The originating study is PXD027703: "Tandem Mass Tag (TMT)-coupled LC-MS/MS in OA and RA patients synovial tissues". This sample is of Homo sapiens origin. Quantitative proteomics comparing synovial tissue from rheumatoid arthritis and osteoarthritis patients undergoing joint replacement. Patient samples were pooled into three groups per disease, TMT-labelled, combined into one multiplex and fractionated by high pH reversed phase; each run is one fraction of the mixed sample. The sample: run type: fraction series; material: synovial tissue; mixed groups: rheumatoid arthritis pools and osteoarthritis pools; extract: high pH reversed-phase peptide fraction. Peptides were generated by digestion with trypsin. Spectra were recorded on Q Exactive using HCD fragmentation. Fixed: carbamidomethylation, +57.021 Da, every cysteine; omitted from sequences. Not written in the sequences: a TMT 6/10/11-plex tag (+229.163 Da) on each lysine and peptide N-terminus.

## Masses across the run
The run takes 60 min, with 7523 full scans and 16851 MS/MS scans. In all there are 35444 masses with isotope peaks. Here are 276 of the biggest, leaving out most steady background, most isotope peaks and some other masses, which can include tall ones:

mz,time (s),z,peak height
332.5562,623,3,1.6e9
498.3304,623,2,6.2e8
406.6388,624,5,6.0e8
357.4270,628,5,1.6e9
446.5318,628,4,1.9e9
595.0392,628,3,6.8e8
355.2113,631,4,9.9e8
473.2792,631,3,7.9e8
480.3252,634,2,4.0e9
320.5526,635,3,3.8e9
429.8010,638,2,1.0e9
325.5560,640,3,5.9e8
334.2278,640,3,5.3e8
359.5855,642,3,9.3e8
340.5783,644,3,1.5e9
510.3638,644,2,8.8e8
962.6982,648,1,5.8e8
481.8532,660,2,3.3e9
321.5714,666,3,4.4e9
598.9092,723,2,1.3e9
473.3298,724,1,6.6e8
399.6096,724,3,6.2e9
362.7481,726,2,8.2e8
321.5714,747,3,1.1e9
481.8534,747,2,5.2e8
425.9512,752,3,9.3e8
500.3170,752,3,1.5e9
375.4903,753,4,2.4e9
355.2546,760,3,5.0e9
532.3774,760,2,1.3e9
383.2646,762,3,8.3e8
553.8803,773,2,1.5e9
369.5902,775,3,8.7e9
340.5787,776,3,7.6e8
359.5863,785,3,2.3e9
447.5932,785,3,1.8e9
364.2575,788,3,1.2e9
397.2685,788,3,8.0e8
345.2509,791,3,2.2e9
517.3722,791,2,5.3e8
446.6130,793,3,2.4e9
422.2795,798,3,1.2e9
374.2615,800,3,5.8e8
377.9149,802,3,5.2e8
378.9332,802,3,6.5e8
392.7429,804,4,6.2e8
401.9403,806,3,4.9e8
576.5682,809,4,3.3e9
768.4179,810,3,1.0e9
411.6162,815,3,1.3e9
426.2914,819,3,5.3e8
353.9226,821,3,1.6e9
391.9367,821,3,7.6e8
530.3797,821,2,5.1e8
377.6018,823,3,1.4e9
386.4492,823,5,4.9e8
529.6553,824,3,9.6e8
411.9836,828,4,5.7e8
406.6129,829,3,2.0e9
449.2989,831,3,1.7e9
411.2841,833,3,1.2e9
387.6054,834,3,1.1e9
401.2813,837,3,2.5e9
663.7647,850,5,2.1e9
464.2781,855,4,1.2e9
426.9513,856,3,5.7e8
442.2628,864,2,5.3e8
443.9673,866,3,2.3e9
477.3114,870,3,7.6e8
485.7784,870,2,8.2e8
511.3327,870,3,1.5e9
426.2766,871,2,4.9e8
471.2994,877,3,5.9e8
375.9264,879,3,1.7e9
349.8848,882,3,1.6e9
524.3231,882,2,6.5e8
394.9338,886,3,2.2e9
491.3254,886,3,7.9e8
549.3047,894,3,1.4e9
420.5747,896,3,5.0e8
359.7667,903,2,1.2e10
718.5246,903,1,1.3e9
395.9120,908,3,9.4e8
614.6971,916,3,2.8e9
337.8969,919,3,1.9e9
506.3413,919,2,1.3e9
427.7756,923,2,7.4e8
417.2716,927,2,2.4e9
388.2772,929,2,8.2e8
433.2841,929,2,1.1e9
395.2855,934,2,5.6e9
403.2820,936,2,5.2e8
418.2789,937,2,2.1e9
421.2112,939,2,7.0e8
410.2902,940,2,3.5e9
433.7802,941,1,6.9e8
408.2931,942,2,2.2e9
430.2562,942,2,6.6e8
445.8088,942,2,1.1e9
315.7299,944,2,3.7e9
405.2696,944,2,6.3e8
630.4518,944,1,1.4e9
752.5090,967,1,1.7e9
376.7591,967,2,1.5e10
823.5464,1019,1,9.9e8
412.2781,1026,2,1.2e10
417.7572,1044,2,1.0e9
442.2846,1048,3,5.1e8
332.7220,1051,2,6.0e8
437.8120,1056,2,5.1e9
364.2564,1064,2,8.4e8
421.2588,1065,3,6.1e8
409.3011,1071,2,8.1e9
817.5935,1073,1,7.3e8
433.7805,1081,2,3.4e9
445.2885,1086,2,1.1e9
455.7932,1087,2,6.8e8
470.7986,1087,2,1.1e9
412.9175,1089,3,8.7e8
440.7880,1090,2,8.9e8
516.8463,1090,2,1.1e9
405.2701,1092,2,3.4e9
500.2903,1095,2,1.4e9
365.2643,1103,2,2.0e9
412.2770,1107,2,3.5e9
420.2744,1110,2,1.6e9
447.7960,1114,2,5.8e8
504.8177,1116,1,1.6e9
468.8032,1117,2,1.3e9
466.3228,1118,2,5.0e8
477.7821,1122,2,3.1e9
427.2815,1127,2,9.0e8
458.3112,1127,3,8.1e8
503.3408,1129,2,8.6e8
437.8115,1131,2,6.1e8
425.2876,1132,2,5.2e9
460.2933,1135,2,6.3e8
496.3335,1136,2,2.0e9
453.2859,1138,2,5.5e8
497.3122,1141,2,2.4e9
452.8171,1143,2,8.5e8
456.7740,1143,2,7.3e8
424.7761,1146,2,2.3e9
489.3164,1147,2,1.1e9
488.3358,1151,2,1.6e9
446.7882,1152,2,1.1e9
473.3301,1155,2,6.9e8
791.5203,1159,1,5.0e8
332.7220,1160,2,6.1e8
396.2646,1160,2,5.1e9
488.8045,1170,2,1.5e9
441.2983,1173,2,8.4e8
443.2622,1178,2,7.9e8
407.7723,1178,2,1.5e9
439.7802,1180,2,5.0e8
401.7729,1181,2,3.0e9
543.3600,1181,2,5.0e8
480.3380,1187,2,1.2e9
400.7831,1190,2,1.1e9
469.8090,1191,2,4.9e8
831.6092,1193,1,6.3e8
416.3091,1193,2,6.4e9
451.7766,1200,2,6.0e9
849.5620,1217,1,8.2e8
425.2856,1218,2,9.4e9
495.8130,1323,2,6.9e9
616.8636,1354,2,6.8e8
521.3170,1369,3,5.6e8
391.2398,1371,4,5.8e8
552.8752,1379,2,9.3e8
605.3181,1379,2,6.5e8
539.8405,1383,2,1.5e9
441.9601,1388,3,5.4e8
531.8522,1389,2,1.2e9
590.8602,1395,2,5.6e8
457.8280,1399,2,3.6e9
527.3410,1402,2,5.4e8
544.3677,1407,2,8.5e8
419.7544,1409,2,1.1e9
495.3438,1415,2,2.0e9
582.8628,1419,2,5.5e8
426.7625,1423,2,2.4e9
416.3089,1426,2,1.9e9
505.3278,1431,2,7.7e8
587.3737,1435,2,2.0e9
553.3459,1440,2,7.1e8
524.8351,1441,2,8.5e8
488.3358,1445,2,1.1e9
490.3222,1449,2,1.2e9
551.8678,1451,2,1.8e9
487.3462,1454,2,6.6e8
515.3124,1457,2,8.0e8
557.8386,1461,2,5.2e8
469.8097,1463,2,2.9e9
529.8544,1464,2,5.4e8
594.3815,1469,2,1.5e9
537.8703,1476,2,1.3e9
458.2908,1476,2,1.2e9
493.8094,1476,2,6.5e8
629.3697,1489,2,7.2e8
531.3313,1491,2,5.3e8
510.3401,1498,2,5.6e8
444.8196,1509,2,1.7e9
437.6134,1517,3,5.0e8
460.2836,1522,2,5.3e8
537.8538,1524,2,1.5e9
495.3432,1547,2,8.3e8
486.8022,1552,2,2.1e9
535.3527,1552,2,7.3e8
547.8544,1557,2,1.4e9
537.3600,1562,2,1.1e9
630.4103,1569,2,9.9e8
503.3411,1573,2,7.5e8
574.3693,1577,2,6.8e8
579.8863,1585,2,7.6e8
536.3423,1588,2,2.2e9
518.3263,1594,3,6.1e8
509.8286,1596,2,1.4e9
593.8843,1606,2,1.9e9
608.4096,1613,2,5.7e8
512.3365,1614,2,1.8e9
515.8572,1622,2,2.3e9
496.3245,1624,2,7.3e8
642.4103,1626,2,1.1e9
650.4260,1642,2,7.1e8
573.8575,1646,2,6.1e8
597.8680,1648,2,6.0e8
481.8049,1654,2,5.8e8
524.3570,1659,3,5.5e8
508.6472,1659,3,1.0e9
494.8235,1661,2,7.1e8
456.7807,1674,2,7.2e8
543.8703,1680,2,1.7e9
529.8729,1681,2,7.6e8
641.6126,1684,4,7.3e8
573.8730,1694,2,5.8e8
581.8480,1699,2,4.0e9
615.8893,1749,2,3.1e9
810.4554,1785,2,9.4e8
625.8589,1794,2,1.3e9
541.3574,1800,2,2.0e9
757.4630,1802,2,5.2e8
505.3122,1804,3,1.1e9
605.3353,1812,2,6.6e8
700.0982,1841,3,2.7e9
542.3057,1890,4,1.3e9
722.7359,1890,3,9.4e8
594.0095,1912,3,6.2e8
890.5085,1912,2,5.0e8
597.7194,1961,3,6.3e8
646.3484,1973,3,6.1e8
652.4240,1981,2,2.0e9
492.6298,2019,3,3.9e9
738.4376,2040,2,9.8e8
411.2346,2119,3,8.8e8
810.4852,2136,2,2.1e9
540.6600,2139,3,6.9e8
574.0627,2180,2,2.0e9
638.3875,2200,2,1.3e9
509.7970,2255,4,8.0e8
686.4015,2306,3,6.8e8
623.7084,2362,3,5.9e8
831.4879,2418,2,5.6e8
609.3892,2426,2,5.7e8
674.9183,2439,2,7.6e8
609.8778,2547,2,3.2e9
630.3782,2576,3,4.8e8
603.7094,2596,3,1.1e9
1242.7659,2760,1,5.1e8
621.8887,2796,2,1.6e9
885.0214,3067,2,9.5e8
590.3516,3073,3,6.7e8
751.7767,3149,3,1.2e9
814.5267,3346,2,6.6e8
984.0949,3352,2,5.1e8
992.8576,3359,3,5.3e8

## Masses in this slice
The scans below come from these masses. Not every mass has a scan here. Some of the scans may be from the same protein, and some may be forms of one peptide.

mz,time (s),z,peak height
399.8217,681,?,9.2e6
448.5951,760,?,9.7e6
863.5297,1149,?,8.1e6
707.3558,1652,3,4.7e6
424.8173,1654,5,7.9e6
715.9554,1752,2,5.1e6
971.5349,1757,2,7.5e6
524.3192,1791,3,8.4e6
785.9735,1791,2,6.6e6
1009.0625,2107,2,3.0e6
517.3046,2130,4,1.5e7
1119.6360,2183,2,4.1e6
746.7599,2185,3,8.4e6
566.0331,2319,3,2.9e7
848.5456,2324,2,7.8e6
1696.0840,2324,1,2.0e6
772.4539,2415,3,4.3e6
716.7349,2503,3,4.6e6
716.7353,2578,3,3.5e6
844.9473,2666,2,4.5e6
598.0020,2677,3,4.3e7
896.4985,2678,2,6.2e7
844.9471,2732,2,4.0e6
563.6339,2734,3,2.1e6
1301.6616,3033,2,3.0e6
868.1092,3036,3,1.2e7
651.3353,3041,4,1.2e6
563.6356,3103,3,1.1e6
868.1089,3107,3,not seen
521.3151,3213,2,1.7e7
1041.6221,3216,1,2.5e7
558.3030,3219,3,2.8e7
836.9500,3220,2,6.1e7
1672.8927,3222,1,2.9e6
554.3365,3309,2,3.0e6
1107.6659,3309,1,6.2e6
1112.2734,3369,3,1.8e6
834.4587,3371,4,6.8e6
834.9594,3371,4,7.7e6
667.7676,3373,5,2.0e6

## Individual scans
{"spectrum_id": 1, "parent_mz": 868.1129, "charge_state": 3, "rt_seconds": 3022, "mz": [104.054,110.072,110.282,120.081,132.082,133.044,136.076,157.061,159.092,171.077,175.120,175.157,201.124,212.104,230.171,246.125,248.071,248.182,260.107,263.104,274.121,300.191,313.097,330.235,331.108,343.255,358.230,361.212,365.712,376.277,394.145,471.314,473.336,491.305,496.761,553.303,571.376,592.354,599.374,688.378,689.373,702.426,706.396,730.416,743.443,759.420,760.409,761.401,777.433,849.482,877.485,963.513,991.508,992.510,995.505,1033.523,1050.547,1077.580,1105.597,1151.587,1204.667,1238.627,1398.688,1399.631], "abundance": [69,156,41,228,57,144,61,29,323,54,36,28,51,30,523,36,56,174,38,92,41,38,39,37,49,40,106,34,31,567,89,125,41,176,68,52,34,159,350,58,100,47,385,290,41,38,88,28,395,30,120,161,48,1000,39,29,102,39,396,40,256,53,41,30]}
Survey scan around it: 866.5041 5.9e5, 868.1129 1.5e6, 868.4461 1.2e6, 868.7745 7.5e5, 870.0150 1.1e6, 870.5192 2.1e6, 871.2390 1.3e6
Candidate peptides:
* QLQMFDIVCSTSWANTDK - 0.99
Source protein: Collagen alpha-1(XIV) chain (COL14A1, Q05707)
Peak assignments:
mz,ion
376.277,y1+
491.305,y2+
592.354,y3+
706.396,y4+
777.433,y5+
963.513,y6+
1050.547,y7+
1151.587,y8+
1238.627,y9+
358.230,b1+
471.314,b2+
599.374,b3+
730.416,b4+
877.485,b5+
992.510,b6+
1105.597,b7+
1204.667,b8+
689.373,y4-NH3+
759.420,y5-H2O+
760.409,y5-NH3+
1033.523,y7-NH3+
330.235,a1+
571.376,a3+
246.125,internal SW-CO
248.071,internal CS
260.107,internal QM
263.104,internal FD
274.121,internal SW
394.145,internal MFD
104.054,imm(M)
120.081,imm(F)
133.044,imm(C(cam))
159.092,imm(W)
230.171,whole tag

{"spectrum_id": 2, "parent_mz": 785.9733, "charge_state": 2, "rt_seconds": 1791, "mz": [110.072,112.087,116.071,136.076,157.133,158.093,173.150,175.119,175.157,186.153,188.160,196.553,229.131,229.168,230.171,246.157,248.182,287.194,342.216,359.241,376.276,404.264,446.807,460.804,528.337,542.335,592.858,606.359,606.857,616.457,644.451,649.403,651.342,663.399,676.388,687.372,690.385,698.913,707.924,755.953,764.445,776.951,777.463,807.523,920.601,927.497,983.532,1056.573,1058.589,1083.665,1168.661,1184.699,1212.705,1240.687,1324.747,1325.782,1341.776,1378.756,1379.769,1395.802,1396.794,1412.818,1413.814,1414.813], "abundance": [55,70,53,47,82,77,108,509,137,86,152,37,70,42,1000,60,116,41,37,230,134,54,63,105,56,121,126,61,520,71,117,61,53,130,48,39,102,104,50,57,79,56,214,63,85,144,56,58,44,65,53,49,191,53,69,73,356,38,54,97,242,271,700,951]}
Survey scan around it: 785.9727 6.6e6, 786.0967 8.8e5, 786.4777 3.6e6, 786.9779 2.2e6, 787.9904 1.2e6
Candidate peptides:
* GKYLYEIAR - 0.99
Source protein: Albumin (ALB, P02769, Bos taurus), a common contaminant
Peak assignments:
mz,ion
175.119,y1+
246.157,y2+
359.241,y3+
651.342,y5+
927.497,y7+
287.194,b1+
644.451,b2+
807.523,b3+
920.601,b4+
460.804,b4++
1083.665,b5+
542.335,b5++
1212.705,b6+
606.857,b6++
1325.782,b7+
663.399,b7++
698.913,b8++
158.093,y1-NH3+
229.131,y2-NH3+
342.216,y3-NH3+
616.457,a2+
777.463,parent-NH3++
112.087,imm(R-NH3)
136.076,imm(Y)
230.171,whole tag

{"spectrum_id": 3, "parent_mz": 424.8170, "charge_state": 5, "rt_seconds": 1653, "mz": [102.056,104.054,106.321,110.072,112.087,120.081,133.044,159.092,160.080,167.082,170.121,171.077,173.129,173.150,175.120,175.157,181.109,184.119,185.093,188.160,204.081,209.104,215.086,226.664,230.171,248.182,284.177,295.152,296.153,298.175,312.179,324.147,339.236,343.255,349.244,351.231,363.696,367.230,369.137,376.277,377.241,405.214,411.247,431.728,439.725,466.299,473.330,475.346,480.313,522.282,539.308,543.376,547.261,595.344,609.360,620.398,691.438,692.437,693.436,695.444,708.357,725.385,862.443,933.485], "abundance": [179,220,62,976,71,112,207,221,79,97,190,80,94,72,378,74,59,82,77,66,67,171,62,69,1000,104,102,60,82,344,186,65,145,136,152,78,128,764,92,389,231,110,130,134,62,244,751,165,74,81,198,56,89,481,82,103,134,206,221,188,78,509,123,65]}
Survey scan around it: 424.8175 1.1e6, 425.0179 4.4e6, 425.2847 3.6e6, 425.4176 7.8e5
Candidate peptides:
* HVEMTSLCAHWQVHR - 0.99
Source protein: Collagen alpha-1(XIV) chain (COL14A1, Q05707)
Peak assignments:
mz,ion
175.120,y1+
312.179,y2+
411.247,y3+
539.308,y4+
725.385,y5+
862.443,y6+
431.728,y6++
933.485,y7+
547.261,y8++
367.230,b1+
184.119,b1++
466.299,b2+
595.344,b3+
298.175,b3++
363.696,b4++
295.152,y2-NH3+
522.282,y4-NH3+
405.214,b5-H2O++
339.236,a1+
181.109,internal AH-CO
209.104,internal AH
296.153,internal HW-CO
324.147,internal HW
369.137,internal CAH
102.056,imm(E)
104.054,imm(M)
110.072,imm(H)
112.087,imm(R-NH3)
133.044,imm(C(cam))
159.092,imm(W)
230.171,whole tag

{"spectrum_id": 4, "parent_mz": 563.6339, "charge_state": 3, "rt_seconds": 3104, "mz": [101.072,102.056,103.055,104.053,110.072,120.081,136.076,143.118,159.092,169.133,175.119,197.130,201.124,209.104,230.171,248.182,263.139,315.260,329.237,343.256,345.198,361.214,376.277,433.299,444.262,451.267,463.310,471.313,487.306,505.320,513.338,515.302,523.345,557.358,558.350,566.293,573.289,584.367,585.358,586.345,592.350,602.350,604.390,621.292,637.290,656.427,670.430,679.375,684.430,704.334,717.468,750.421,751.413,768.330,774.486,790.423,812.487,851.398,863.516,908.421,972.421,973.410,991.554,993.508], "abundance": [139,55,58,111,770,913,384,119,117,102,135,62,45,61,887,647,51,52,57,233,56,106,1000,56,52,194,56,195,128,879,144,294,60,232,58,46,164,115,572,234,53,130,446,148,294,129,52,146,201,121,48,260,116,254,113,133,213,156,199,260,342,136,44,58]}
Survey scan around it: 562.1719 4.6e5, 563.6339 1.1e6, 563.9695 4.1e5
Candidate peptides:
* MM(ox)EMFGLVEK - 0.65
* MMEM(ox)FGLVEK - 0.25
* M(ox)MEMFGLVEK - 0.05
Positional isomers that this scan does not fully resolve.
Source protein: Collagen alpha-1(XIV) chain (COL14A1, Q05707)
Peak assignments (best match):
mz,ion
376.277,y1+
505.320,y2+
604.390,y3+
717.468,y4+
361.214,b1+
637.290,b3+
768.330,b4+
972.421,b6+
487.306,y2-H2O+
573.289,b3-CH4SO+
704.334,b4-CH4SO+
851.398,b5-CH4SO+
908.421,b6-CH4SO+
102.056,imm(E)
104.053,imm(M)
120.081,imm(F)
230.171,whole tag

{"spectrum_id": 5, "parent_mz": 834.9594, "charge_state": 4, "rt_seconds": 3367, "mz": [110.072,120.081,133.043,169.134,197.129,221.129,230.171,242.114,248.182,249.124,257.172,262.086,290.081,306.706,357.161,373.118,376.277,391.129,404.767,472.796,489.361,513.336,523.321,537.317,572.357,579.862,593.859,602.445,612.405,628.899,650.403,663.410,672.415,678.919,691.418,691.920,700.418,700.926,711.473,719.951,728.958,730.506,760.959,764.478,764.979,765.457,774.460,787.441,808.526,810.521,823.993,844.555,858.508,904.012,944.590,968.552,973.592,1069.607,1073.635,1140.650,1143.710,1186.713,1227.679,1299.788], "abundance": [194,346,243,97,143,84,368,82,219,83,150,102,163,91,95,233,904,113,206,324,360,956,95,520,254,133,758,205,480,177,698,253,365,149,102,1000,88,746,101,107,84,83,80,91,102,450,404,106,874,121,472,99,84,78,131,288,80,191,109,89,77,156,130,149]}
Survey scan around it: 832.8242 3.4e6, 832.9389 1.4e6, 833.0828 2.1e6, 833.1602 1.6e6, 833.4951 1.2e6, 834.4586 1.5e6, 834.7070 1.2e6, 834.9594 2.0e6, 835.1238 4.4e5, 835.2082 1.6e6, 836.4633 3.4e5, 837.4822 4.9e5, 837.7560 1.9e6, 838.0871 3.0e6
Candidate peptides:
* KIEDELITFVCETASATCPVVHK picked at isotope +2 - 0.99
Source protein: Collagen alpha-1(XIV) chain (COL14A1, Q05707)
Peak assignments:
mz,ion
376.277,y1+
513.336,y2+
257.172,y2++
612.405,y3+
306.706,y3++
711.473,y4+
808.526,y5+
404.767,y5++
968.552,y6+
1069.607,y7+
1140.650,y8+
1227.679,y9+
944.590,b4+
472.796,b4++
1073.635,b5+
537.317,b5++
1186.713,b6+
593.859,b6++
1299.788,b7+
650.403,b7++
700.926,b8++
774.460,b9++
823.993,b10++
904.012,b11++
691.920,b8-H2O++
765.457,b9-H2O++
169.134,internal PV-CO
197.129,internal PV
221.129,internal TF-CO
249.124,internal TF
262.086,internal TC
290.081,internal CE
357.161,internal CPV
373.118,internal CET-H2O
391.129,internal CET
110.072,imm(H)
120.081,imm(F)
133.043,imm(C(cam))
230.171,whole tag

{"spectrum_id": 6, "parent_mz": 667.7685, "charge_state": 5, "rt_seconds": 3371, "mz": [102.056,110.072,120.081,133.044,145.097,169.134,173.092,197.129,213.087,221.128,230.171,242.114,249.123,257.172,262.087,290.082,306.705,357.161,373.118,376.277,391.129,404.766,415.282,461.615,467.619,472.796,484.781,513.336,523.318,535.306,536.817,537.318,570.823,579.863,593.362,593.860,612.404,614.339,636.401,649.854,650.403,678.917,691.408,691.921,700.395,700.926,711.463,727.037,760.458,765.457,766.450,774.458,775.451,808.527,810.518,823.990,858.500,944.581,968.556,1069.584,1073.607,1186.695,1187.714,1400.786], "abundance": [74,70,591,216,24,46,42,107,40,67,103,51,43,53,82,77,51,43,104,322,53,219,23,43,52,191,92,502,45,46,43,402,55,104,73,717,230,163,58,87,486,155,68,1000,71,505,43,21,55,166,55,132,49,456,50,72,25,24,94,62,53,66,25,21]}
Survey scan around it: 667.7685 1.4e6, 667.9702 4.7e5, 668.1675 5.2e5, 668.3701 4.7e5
Candidate peptides:
* KIEDELITFVCETASATCPVVHK - 0.99
Source protein: Collagen alpha-1(XIV) chain (COL14A1, Q05707)
Peak assignments:
mz,ion
376.277,y1+
513.336,y2+
257.172,y2++
612.404,y3+
306.705,y3++
711.463,y4+
808.527,y5+
404.766,y5++
968.556,y6+
484.781,y6++
535.306,y7++
570.823,y8++
614.339,y9++
649.854,y10++
415.282,b3++
944.581,b4+
472.796,b4++
537.318,b5++
593.860,b6++
650.403,b7++
700.926,b8++
774.458,b9++
823.990,b10++
691.921,b8-H2O++
765.457,b9-H2O++
145.097,internal TA-CO
169.134,internal PV-CO
173.092,internal TA
197.129,internal PV
221.128,internal TF-CO
249.123,internal TF
262.087,internal TC
290.082,internal CE
357.161,internal CPV
373.118,internal CET-H2O
391.129,internal CET
102.056,imm(E)
110.072,imm(H)
120.081,imm(F)
133.044,imm(C(cam))
230.171,whole tag

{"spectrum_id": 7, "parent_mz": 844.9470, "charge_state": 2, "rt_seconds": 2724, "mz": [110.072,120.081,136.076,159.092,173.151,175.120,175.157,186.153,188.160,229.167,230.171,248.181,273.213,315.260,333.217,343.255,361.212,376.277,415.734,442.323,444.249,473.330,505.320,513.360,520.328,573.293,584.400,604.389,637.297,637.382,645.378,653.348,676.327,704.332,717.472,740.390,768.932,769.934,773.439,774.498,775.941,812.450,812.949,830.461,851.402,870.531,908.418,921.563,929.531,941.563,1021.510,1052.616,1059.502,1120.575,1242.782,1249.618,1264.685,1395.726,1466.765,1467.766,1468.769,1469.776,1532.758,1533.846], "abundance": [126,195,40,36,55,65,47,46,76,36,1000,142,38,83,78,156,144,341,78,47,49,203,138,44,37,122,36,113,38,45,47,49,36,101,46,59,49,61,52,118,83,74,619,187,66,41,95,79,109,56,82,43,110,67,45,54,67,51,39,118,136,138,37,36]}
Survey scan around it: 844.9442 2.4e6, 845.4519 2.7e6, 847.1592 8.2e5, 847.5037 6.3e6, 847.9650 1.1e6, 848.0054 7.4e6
Candidate peptides:
* MM(ox)EMFGLVEK - 0.95
Source protein: Collagen alpha-1(XIV) chain (COL14A1, Q05707)
Peak assignments:
mz,ion
376.277,y1+
505.320,y2+
604.389,y3+
717.472,y4+
774.498,y5+
921.563,y6+
1052.616,y7+
361.212,b1+
637.297,b3+
1264.685,y9-CH4SO+
444.249,b2-CH4SO+
573.293,b3-CH4SO+
704.332,b4-CH4SO+
851.402,b5-CH4SO+
908.418,b6-CH4SO+
1021.510,b7-CH4SO+
1120.575,b8-CH4SO+
1249.618,b9-CH4SO+
333.217,a1+
812.949,parent-CH4SO++
120.081,imm(F)
230.171,whole tag

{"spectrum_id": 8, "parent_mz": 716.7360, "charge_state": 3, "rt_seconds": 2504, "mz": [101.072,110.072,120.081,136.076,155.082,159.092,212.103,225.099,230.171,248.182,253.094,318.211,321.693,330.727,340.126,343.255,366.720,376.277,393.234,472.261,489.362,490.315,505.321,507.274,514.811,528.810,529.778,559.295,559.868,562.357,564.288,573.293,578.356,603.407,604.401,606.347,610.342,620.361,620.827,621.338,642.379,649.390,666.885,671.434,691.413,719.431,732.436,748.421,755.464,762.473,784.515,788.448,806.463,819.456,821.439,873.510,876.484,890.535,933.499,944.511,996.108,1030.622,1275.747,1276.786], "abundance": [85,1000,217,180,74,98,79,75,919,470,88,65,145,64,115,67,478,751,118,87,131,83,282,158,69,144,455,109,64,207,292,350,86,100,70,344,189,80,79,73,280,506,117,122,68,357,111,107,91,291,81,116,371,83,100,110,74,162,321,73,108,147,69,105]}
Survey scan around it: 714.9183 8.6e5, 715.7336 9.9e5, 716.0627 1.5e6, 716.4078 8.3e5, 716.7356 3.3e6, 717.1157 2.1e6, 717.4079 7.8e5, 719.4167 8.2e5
Candidate peptides:
* YNVISHDSIQISWK - 0.99
Source protein: Collagen alpha-1(XIV) chain (COL14A1, Q05707)
Peak assignments:
mz,ion
376.277,y1+
562.357,y2+
649.390,y3+
762.473,y4+
890.535,y5+
393.234,b1+
507.274,b2+
606.347,b3+
719.431,b4+
806.463,b5+
472.261,b6++
529.778,b7++
573.293,b8++
873.510,y5-NH3+
788.448,b5-H2O+
564.288,b8-H2O++
620.827,b9-H2O++
578.356,a3+
225.099,internal SH
253.094,internal HD
340.126,internal SHD
101.072,imm(Q)
110.072,imm(H)
136.076,imm(Y)
159.092,imm(W)
230.171,whole tag

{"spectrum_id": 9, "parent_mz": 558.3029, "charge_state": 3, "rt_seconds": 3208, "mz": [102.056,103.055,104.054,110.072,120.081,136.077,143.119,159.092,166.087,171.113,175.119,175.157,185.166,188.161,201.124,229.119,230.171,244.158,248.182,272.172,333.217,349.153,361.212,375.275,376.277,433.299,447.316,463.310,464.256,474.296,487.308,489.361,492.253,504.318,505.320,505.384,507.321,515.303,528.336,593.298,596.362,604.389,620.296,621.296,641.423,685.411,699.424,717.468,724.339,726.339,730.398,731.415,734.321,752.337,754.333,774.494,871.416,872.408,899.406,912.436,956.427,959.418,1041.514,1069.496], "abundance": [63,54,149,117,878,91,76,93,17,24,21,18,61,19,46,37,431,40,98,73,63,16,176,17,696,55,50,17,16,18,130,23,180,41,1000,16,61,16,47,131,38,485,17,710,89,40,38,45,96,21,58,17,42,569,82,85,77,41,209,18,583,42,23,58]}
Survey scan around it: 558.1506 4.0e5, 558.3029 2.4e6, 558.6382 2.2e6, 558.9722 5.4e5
Compared with scan 7, this peptide measures about 15.99 Da lighter. The peaks in common include that scan's b1+, y1+, y2+, y3+, y4+ and y5+. Moved by the same mass: scan 7's b3+ to 621.296.
Candidate peptides:
* MMEMFGLVEK - 0.99
Source protein: Collagen alpha-1(XIV) chain (COL14A1, Q05707)
Peak assignments:
mz,ion
376.277,y1+
505.320,y2+
604.389,y3+
717.468,y4+
774.494,y5+
361.212,b1+
492.253,b2+
621.296,b3+
752.337,b4+
899.406,b5+
956.427,b6+
487.308,y2-H2O+
244.158,y2-H2O++
734.321,b4-H2O+
333.217,a1+
464.256,a2+
593.298,a3+
724.339,a4+
871.416,a5+
143.119,internal GL-CO
171.113,internal GL
201.124,internal VE-CO
229.119,internal VE
102.056,imm(E)
104.054,imm(M)
120.081,imm(F)
230.171,whole tag

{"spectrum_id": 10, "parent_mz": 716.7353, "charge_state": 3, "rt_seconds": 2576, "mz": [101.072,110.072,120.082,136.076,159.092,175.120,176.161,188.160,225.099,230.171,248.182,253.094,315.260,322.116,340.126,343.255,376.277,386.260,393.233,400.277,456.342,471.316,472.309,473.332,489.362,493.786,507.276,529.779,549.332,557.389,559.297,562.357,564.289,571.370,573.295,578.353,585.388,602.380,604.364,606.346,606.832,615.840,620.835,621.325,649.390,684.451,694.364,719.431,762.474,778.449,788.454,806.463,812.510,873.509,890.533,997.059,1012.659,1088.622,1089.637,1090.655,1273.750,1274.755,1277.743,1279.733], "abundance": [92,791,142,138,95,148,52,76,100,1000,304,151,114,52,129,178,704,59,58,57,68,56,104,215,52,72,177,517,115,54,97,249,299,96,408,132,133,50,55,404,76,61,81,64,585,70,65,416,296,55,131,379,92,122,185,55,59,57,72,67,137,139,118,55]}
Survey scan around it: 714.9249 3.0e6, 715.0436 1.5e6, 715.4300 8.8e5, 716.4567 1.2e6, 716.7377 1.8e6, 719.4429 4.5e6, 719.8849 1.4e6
Same precursor as scan 8. Shared peaks include that scan's b5+, b7++, b8++, y1+, y2+, y3+, y4+ and y5+.
Candidate peptides:
* YNVISHDSIQISWK - 0.99
Source protein: Collagen alpha-1(XIV) chain (COL14A1, Q05707)
Peak assignments:
mz,ion
376.277,y1+
562.357,y2+
649.390,y3+
762.474,y4+
890.533,y5+
1090.655,y7+
393.233,b1+
507.276,b2+
606.346,b3+
719.431,b4+
806.463,b5+
529.779,b7++
573.295,b8++
873.509,y5-NH3+
788.454,b5-H2O+
564.289,b8-H2O++
620.835,b9-H2O++
621.325,b9-NH3++
578.353,a3+
225.099,internal SH
253.094,internal HD
322.116,internal SHD-H2O
340.126,internal SHD
101.072,imm(Q)
110.072,imm(H)
136.076,imm(Y)
159.092,imm(W)
230.171,whole tag

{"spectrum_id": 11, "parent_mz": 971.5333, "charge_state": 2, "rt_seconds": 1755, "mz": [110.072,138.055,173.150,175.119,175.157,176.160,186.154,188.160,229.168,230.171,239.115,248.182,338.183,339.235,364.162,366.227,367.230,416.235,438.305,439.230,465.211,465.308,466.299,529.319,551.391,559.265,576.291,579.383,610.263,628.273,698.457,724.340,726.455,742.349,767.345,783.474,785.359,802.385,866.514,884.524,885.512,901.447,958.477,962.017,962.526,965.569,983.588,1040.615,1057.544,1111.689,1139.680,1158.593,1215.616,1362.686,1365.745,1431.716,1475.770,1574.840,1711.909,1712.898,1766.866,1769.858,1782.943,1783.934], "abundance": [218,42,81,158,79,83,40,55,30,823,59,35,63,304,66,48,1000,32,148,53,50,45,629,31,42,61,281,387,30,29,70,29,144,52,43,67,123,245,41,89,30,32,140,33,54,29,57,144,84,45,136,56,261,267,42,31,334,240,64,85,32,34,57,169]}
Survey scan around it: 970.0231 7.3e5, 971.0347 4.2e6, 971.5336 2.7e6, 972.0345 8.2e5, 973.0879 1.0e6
Candidate peptides:
* HVLFGTVGVPEHTYR picked at isotope +1 - 0.99
Source protein: Thy-1 membrane glycoprotein (THY1, P04216)
Peak assignments:
mz,ion
175.119,y1+
338.183,y2+
439.230,y3+
576.291,y4+
802.385,y6+
958.477,y8+
1057.544,y9+
1158.593,y10+
1215.616,y11+
1362.686,y12+
1475.770,y13+
1574.840,y14+
367.230,b1+
466.299,b2+
579.383,b3+
726.455,b4+
783.474,b5+
884.524,b6+
983.588,b7+
1040.615,b8+
1139.680,b9+
559.265,y4-NH3+
785.359,y6-NH3+
866.514,b6-H2O+
339.235,a1+
438.305,a2+
551.391,a3+
698.457,a4+
1111.689,a9+
962.526,parent-NH3++
239.115,internal HT
364.162,internal PEH
465.211,internal PEHT
628.273,internal PEHTY
110.072,imm(H)
230.171,whole tag

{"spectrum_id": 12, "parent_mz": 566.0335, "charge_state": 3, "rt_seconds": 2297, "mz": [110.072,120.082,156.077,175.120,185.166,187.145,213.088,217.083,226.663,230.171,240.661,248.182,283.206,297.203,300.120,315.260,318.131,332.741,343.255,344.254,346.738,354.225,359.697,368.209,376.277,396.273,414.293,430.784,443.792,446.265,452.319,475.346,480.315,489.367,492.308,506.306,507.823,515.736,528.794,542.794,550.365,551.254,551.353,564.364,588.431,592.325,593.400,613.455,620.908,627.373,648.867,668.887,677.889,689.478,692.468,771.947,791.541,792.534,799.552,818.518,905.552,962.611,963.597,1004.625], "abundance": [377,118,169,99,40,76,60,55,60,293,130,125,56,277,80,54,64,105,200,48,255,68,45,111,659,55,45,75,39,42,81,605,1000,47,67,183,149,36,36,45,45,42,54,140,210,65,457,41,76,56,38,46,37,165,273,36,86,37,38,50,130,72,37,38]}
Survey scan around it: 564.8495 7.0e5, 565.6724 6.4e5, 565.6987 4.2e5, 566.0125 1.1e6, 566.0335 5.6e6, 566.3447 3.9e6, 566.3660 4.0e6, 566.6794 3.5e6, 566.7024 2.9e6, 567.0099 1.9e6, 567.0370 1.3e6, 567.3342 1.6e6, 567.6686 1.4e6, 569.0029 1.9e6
Candidate peptides:
* LHIVVSETLVK - 0.99
Source protein: Collagen alpha-1(XIV) chain (COL14A1, Q05707)
Peak assignments:
mz,ion
376.277,y1+
475.346,y2+
588.431,y3+
689.478,y4+
818.518,y5+
905.552,y6+
1004.625,y7+
343.255,b1+
480.315,b2+
240.661,b2++
593.400,b3+
297.203,b3++
692.468,b4+
346.738,b4++
791.541,b5+
396.273,b5++
430.784,b6-H2O++
315.260,a1+
452.319,a2+
217.083,internal SE
300.120,internal SET-H2O
318.131,internal SET
110.072,imm(H)
230.171,whole tag

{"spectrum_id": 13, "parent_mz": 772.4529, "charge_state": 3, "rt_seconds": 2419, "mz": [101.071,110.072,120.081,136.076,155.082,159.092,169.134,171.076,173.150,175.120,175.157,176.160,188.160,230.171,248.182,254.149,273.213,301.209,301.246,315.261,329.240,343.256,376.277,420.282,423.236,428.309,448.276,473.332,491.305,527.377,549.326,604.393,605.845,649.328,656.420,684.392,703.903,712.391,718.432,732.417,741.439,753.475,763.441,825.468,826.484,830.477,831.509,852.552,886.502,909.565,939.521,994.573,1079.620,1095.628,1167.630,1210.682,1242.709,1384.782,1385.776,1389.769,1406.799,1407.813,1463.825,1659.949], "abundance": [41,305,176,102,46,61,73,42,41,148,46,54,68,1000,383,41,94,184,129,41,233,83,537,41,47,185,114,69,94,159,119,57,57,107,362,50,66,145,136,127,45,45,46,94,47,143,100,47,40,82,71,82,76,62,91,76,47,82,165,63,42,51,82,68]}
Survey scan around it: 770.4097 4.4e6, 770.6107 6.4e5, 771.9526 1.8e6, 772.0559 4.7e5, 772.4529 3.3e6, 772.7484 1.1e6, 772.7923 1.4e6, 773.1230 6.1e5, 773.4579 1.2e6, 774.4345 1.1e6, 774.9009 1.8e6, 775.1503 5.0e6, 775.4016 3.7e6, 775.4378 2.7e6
Candidate peptides:
* VVVEPVGPVGFKPETFR - 0.90
Source protein: Large ribosomal subunit protein mL37 (MRPL37, Q9BZE1)
Peak assignments:
mz,ion
175.120,y1+
423.236,y3+
649.328,y5+
1210.682,y8+
605.845,y8++
1406.799,y10+
703.903,y10++
1463.825,y11+
732.417,y11++
1659.949,y13+
830.477,y13++
329.240,b1+
428.309,b2+
527.377,b3+
656.420,b4+
753.475,b5+
909.565,b7+
1389.769,y10-NH3+
301.246,a1+
254.149,internal PVG
120.081,imm(F)
230.171,whole tag
1407.813,y10+ M+1

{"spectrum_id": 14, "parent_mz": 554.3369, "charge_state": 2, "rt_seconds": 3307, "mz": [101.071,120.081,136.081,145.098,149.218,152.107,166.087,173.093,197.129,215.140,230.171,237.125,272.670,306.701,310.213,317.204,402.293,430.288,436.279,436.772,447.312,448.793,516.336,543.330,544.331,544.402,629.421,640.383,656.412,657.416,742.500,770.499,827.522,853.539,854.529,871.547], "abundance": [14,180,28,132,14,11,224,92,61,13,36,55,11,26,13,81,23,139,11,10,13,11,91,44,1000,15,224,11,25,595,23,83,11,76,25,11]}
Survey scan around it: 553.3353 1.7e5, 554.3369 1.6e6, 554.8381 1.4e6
Candidate peptides:
* SLNILTAF - 0.99
Source protein: Endoplasmic reticulum resident protein 29 (ERP29, P30040)
Peak assignments:
mz,ion
166.087,y1+
237.125,y2+
317.204,b1+
430.288,b2+
544.331,b3+
657.416,b4+
770.499,b5+
871.547,b6+
640.383,b4-NH3+
853.539,b6-H2O+
854.529,b6-NH3+
402.293,a2+
516.336,a3+
629.421,a4+
742.500,a5+
145.098,internal TA-CO
173.093,internal TA
197.129,internal LT-H2O
215.140,internal LT
120.081,imm(F)
230.171,whole tag

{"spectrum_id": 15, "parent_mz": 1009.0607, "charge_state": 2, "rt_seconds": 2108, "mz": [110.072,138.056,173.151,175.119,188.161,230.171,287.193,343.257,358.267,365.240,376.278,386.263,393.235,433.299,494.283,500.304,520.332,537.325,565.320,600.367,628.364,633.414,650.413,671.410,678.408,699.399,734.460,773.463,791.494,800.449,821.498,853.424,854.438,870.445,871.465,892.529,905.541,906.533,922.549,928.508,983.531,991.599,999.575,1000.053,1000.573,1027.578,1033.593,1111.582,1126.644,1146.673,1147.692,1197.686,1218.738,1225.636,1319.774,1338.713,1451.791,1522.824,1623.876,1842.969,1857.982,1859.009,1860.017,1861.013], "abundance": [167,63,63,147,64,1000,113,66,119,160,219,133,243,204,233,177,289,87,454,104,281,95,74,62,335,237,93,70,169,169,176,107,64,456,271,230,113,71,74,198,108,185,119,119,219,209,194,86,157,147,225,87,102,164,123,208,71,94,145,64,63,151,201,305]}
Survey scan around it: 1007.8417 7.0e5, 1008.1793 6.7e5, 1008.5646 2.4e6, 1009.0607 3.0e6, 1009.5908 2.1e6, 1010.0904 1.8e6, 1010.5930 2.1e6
Candidate peptides:
* YTAILNQIPSHSSSIR picked at isotope +1 - 0.99
Source protein: Collagen alpha-1(XIV) chain (COL14A1, Q05707)
Peak assignments:
mz,ion
175.119,y1+
870.445,y8+
983.531,y9+
1111.582,y10+
1225.636,y11+
1338.713,y12+
1451.791,y13+
1522.824,y14+
1623.876,y15+
393.235,b1+
494.283,b2+
565.320,b3+
678.408,b4+
791.494,b5+
905.541,b6+
1033.593,b7+
1146.673,b8+
853.424,y8-NH3+
365.240,a1+
537.325,a3+
650.413,a4+
1000.053,parent-NH3++
110.072,imm(H)
230.171,whole tag

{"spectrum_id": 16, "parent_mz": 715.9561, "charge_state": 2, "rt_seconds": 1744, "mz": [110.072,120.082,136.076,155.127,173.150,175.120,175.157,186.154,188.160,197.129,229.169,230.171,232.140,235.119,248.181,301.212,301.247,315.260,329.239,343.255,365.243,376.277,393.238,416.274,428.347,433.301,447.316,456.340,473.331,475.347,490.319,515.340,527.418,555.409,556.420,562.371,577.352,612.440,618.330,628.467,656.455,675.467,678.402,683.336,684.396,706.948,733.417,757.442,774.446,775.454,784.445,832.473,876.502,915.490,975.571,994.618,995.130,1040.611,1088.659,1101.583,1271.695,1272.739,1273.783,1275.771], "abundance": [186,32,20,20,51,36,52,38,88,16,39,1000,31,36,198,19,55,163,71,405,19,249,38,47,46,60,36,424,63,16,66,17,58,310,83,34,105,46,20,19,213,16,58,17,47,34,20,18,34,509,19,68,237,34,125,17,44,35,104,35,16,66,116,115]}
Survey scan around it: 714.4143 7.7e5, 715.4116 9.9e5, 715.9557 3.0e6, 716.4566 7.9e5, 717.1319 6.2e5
Candidate peptides:
* LLVTPTSGGK - 0.99
Source protein: Collagen alpha-1(XIV) chain (COL14A1, Q05707)
Peak assignments:
mz,ion
376.277,y1+
433.301,y2+
490.319,y3+
577.352,y4+
678.402,y5+
775.454,y6+
876.502,y7+
975.571,y8+
1088.659,y9+
343.255,b1+
456.340,b2+
555.409,b3+
656.455,b4+
416.274,y2-NH3+
757.442,y6-H2O+
315.260,a1+
428.347,a2+
527.418,a3+
706.948,parent-H2O++
230.171,whole tag

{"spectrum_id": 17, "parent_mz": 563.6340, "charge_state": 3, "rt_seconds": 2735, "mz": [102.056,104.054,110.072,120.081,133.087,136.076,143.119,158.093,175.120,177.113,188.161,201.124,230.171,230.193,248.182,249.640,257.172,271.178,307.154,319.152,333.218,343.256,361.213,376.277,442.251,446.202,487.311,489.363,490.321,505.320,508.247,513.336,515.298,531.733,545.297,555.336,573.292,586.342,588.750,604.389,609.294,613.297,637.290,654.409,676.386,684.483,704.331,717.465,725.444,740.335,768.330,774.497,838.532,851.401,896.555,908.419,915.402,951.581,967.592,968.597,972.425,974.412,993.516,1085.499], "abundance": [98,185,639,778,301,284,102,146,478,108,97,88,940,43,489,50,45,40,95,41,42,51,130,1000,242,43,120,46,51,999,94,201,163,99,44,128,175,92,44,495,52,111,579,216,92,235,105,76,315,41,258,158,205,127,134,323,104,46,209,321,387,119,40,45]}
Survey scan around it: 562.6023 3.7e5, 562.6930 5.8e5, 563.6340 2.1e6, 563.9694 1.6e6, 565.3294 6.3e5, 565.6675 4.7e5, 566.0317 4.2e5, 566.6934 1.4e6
Same neutral mass as scan 7, in a different charge state and at about the same time. Shared peaks include scan 7's b1+, b3+, y1+, y2+, y3+, y4+ and y5+.
Candidate peptides:
* MM(ox)EMFGLVEK - 0.95
Source protein: Collagen alpha-1(XIV) chain (COL14A1, Q05707)
Peak assignments:
mz,ion
376.277,y1+
505.320,y2+
604.389,y3+
717.465,y4+
774.497,y5+
361.213,b1+
508.247,b2+
637.290,b3+
768.330,b4+
915.402,b5+
972.425,b6+
1085.499,b7+
487.311,y2-H2O+
573.292,b3-CH4SO+
704.331,b4-CH4SO+
851.401,b5-CH4SO+
908.419,b6-CH4SO+
333.218,a1+
609.294,a3+
740.335,a4+
102.056,imm(E)
104.054,imm(M)
120.081,imm(F)
230.171,whole tag

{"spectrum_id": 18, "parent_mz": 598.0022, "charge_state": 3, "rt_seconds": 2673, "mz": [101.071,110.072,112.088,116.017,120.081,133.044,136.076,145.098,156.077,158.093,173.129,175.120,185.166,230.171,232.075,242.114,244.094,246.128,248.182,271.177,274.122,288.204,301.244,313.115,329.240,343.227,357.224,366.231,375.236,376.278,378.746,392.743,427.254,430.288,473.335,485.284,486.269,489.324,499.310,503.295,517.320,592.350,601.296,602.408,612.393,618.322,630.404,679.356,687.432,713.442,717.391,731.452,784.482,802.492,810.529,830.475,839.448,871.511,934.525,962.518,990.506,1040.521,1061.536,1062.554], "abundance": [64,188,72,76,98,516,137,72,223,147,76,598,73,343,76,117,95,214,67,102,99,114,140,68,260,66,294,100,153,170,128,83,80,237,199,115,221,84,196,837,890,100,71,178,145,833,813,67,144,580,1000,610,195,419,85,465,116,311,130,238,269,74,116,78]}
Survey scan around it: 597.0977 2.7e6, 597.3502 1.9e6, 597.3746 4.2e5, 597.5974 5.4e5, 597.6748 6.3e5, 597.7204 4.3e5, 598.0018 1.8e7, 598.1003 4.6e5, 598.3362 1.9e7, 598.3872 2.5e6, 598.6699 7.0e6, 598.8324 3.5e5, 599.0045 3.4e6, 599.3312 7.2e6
Candidate peptides:
* VTSLTACLVDQSLR - 0.99
Source protein: Thy-1 membrane glycoprotein (THY1, P04216)
Peak assignments:
mz,ion
175.120,y1+
288.204,y2+
375.236,y3+
503.295,y4+
618.322,y5+
717.391,y6+
830.475,y7+
990.506,y8+
1061.536,y9+
329.240,b1+
430.288,b2+
517.320,b3+
630.404,b4+
731.452,b5+
802.492,b6+
962.518,b7+
158.093,y1-NH3+
271.177,y2-NH3+
357.224,y3-H2O+
485.284,y4-H2O+
486.269,y4-NH3+
601.296,y5-NH3+
499.310,b3-H2O+
612.393,b4-H2O+
713.442,b5-H2O+
784.482,b6-H2O+
301.244,a1+
489.324,a3+
602.408,a4+
934.525,a7+
232.075,internal AC
244.094,internal DQ
246.128,internal CL-CO
274.122,internal CL
101.071,imm(Q)
112.088,imm(R-NH3)
133.044,imm(C(cam))
230.171,whole tag

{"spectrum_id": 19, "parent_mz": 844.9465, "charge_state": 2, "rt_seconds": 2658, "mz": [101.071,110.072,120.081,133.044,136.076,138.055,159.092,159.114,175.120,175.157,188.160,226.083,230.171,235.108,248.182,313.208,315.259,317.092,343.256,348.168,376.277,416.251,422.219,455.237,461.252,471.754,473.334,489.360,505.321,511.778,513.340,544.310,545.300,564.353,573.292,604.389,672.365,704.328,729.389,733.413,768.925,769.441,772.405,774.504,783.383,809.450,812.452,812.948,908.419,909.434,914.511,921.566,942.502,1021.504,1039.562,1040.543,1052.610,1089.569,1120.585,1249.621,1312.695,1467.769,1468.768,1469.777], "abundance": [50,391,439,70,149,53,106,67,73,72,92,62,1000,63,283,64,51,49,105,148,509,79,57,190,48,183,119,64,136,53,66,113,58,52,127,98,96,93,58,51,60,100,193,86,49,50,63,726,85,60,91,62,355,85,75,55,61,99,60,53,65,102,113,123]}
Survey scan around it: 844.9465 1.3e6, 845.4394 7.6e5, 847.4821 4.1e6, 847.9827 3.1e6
The same precursor as scan 7. A modification may sit on another residue here, which would move the fragments between the two sites. Shared peaks include that scan's y1+, y2+, y3+, y5+, y6+ and y7+.
Candidate peptides:
* M(ox)MEMFGLVEK - 0.95
Source protein: Collagen alpha-1(XIV) chain (COL14A1, Q05707)
Peak assignments:
mz,ion
376.277,y1+
505.321,y2+
604.389,y3+
774.504,y5+
921.566,y6+
1052.610,y7+
1312.695,y9+
573.292,b3-CH4SO+
1021.504,b7-CH4SO+
1120.585,b8-CH4SO+
1249.621,b9-CH4SO+
812.948,parent-CH4SO++
120.081,imm(F)
230.171,whole tag

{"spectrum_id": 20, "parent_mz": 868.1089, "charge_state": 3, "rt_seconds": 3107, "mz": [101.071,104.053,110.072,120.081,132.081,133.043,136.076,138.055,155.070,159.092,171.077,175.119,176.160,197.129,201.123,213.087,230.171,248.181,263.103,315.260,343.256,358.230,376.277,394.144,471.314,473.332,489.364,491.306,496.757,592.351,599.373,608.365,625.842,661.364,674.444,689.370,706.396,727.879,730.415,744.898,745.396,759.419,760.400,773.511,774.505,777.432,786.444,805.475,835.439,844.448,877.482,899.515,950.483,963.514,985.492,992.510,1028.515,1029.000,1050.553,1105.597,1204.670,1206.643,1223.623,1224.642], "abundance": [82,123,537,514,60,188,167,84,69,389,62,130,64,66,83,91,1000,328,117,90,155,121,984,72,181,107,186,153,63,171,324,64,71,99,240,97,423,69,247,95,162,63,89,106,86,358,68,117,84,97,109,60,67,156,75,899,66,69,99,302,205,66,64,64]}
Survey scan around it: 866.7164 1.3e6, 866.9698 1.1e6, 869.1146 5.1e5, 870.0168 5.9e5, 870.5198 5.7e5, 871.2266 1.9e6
Same precursor as scan 1. Recurring here: scan 1's b8+, y1+, y2+, y3+, y4+, y5+, y6+ and y7+.
Candidate peptides:
* QLQMFDIVCSTSWANTDK - 0.99
Source protein: Collagen alpha-1(XIV) chain (COL14A1, Q05707)
Peak assignments:
mz,ion
376.277,y1+
491.306,y2+
592.351,y3+
706.396,y4+
777.432,y5+
963.514,y6+
1050.553,y7+
358.230,b1+
471.314,b2+
599.373,b3+
730.415,b4+
877.482,b5+
992.510,b6+
1105.597,b7+
1204.670,b8+
689.370,y4-NH3+
759.419,y5-H2O+
760.400,y5-NH3+
263.103,internal FD
394.144,internal MFD
101.071,imm(Q)
104.053,imm(M)
120.081,imm(F)
133.043,imm(C(cam))
159.092,imm(W)
230.171,whole tag

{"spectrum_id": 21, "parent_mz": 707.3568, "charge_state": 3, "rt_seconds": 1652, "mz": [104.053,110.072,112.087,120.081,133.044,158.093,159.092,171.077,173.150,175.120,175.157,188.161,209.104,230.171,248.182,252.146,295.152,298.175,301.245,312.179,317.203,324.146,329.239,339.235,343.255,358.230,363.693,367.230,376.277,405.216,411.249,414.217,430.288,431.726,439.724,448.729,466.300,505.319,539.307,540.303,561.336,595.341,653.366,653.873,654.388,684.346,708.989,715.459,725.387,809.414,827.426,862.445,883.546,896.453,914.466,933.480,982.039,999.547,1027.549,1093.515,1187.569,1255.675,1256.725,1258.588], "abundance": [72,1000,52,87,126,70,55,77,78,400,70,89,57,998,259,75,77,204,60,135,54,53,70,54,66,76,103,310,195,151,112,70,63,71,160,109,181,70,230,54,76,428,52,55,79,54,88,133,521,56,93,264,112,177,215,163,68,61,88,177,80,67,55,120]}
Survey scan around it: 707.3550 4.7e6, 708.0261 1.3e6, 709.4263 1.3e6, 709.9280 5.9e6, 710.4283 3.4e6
The same neutral mass as scan 3, in a different charge state and at about the same time. Shared peaks include scan 3's y1+, y2+, y3+, y4+, y5+, y6+, y6++ and y7+.
Candidate peptides:
* HVEMTSLCAHWQVHR - 0.99
Source protein: Collagen alpha-1(XIV) chain (COL14A1, Q05707)
Peak assignments:
mz,ion
175.120,y1+
312.179,y2+
411.249,y3+
539.307,y4+
725.387,y5+
862.445,y6+
431.726,y6++
933.480,y7+
1093.515,y8+
367.230,b1+
466.300,b2+
595.341,b3+
298.175,b3++
363.693,b4++
827.426,b5+
414.217,b5++
914.466,b6+
1027.549,b7+
1187.569,b8+
158.093,y1-NH3+
295.152,y2-NH3+
809.414,b5-H2O+
405.216,b5-H2O++
896.453,b6-H2O+
448.729,b6-H2O++
339.235,a1+
999.547,a7+
209.104,internal AH
324.146,internal HW
104.053,imm(M)
110.072,imm(H)
112.087,imm(R-NH3)
133.044,imm(C(cam))
159.092,imm(W)
230.171,whole tag

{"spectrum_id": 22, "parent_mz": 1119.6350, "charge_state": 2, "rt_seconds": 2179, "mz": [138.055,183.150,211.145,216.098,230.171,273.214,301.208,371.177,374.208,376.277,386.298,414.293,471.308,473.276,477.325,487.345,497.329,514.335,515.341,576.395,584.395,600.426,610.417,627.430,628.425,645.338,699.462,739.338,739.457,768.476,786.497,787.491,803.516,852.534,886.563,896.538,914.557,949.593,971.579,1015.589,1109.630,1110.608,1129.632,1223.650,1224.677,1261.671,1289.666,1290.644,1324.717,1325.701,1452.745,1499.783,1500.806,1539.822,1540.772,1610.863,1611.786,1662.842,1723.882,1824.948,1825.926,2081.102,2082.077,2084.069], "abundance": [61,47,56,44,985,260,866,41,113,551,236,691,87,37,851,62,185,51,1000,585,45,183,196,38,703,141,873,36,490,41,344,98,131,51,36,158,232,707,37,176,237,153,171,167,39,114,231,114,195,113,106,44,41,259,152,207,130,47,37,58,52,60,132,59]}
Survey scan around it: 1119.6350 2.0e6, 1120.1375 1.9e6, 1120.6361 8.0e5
Candidate peptides:
* AITIASQTNCPLYVTK - 0.99
Source protein: Dihydropyrimidinase-related protein 3 (DPYSL3, Q14195)
Peak assignments:
mz,ion
376.277,y1+
477.325,y2+
576.395,y3+
739.457,y4+
852.534,y5+
949.593,y6+
1109.630,y7+
1223.650,y8+
1324.717,y9+
1452.745,y10+
1539.822,y11+
1610.863,y12+
1824.948,y14+
301.208,b1+
414.293,b2+
515.341,b3+
628.425,b4+
699.462,b5+
786.497,b6+
914.557,b7+
1015.589,b8+
1129.632,b9+
1289.666,b10+
1499.783,b12+
1662.842,b13+
497.329,b3-H2O+
610.417,b4-H2O+
768.476,b6-H2O+
896.538,b7-H2O+
273.214,a1+
386.298,a2+
487.345,a3+
600.426,a4+
886.563,a7+
1110.608,parent-H2O++
183.150,internal PL-CO
211.145,internal PL
216.098,internal SQ
371.177,internal CPL
374.208,internal PLY
473.276,internal PLYV
230.171,whole tag

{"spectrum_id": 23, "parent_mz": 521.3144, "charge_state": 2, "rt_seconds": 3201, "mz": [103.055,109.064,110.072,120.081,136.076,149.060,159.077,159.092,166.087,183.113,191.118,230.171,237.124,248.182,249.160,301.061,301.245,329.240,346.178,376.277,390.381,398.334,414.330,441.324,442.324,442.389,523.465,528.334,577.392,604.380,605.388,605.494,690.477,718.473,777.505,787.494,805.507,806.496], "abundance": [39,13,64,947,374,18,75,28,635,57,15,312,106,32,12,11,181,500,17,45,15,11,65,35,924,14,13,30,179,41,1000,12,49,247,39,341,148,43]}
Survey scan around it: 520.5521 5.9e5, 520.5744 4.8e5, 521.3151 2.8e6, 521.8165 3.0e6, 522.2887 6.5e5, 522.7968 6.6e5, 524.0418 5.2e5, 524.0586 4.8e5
Candidate peptides:
* VLYLSAF - 0.99
Source protein: Thy-1 membrane glycoprotein (THY1, P04216)
Peak assignments:
mz,ion
166.087,y1+
237.124,y2+
329.240,b1+
442.324,b2+
605.388,b3+
718.473,b4+
805.507,b5+
787.494,b5-H2O+
301.245,a1+
414.330,a2+
577.392,a3+
690.477,a4+
777.505,a5+
159.077,internal SA
120.081,imm(F)
136.076,imm(Y)
230.171,whole tag

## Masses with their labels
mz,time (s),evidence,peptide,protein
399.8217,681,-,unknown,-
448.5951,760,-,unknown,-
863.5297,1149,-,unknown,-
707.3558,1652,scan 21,HVEMTSLCAHWQVHR,COL14A1
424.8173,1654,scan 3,HVEMTSLCAHWQVHR,COL14A1
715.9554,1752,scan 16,LLVTPTSGGK,COL14A1
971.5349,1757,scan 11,HVLFGTVGVPEHTYR picked at isotope +1,THY1
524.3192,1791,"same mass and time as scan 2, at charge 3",GKYLYEIAR,"ALB of Bos taurus, a contaminant"
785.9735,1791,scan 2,GKYLYEIAR,"ALB of Bos taurus, a contaminant"
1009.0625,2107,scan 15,YTAILNQIPSHSSSIR picked at isotope +1,COL14A1
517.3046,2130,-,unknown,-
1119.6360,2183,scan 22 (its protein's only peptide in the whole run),AITIASQTNCPLYVTK,DPYSL3 (rests on one peptide)
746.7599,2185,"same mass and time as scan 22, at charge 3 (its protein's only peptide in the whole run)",AITIASQTNCPLYVTK,DPYSL3 (rests on one peptide)
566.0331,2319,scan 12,LHIVVSETLVK,COL14A1
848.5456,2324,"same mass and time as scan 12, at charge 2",LHIVVSETLVK,COL14A1
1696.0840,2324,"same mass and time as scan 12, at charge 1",LHIVVSETLVK,COL14A1
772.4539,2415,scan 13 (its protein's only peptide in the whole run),VVVEPVGPVGFKPETFR,MRPL37 (rests on one peptide)
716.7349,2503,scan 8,YNVISHDSIQISWK,COL14A1
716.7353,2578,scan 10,YNVISHDSIQISWK,COL14A1
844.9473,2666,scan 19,M(ox)MEMFGLVEK,COL14A1
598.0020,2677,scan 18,VTSLTACLVDQSLR,THY1
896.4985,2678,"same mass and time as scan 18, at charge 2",VTSLTACLVDQSLR,THY1
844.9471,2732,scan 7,MM(ox)EMFGLVEK,COL14A1
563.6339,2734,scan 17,MM(ox)EMFGLVEK,COL14A1
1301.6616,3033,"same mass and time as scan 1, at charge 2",QLQMFDIVCSTSWANTDK,COL14A1
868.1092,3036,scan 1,QLQMFDIVCSTSWANTDK,COL14A1
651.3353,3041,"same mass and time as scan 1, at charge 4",QLQMFDIVCSTSWANTDK,COL14A1
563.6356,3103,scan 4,MM(ox)EMFGLVEK (site uncertain),COL14A1
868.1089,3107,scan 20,QLQMFDIVCSTSWANTDK,COL14A1
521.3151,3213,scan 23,VLYLSAF,THY1
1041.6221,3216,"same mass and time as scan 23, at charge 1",VLYLSAF,THY1
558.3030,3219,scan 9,MMEMFGLVEK,COL14A1
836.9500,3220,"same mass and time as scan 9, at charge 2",MMEMFGLVEK,COL14A1
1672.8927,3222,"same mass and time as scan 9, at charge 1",MMEMFGLVEK,COL14A1
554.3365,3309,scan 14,SLNILTAF,ERP29
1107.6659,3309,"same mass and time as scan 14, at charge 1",SLNILTAF,ERP29
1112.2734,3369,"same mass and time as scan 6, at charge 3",KIEDELITFVCETASATCPVVHK,COL14A1
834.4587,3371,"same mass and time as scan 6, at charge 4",KIEDELITFVCETASATCPVVHK,COL14A1
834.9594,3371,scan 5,KIEDELITFVCETASATCPVVHK picked at isotope +2,COL14A1
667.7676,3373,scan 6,KIEDELITFVCETASATCPVVHK,COL14A1

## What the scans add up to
- Scans 1, 3, 4, 5, 6, 7, 8, 9, 10, 12, 15, 16, 17, 19, 20 and 21: 8 peptides of Collagen alpha-1(XIV) chain (COL14A1, Q05707). These scans cover residues 38-51, 62-71, 929-943, 1200-1222, 1232-1241, 1360-1370, 1414-1431 and 1635-1650 of its 1796 residues.
- Scans 11, 18 and 23: 3 peptides of Thy-1 membrane glycoprotein (THY1, P04216). These scans cover residues 22-35, 61-75 and 88-94 of its 161 residues.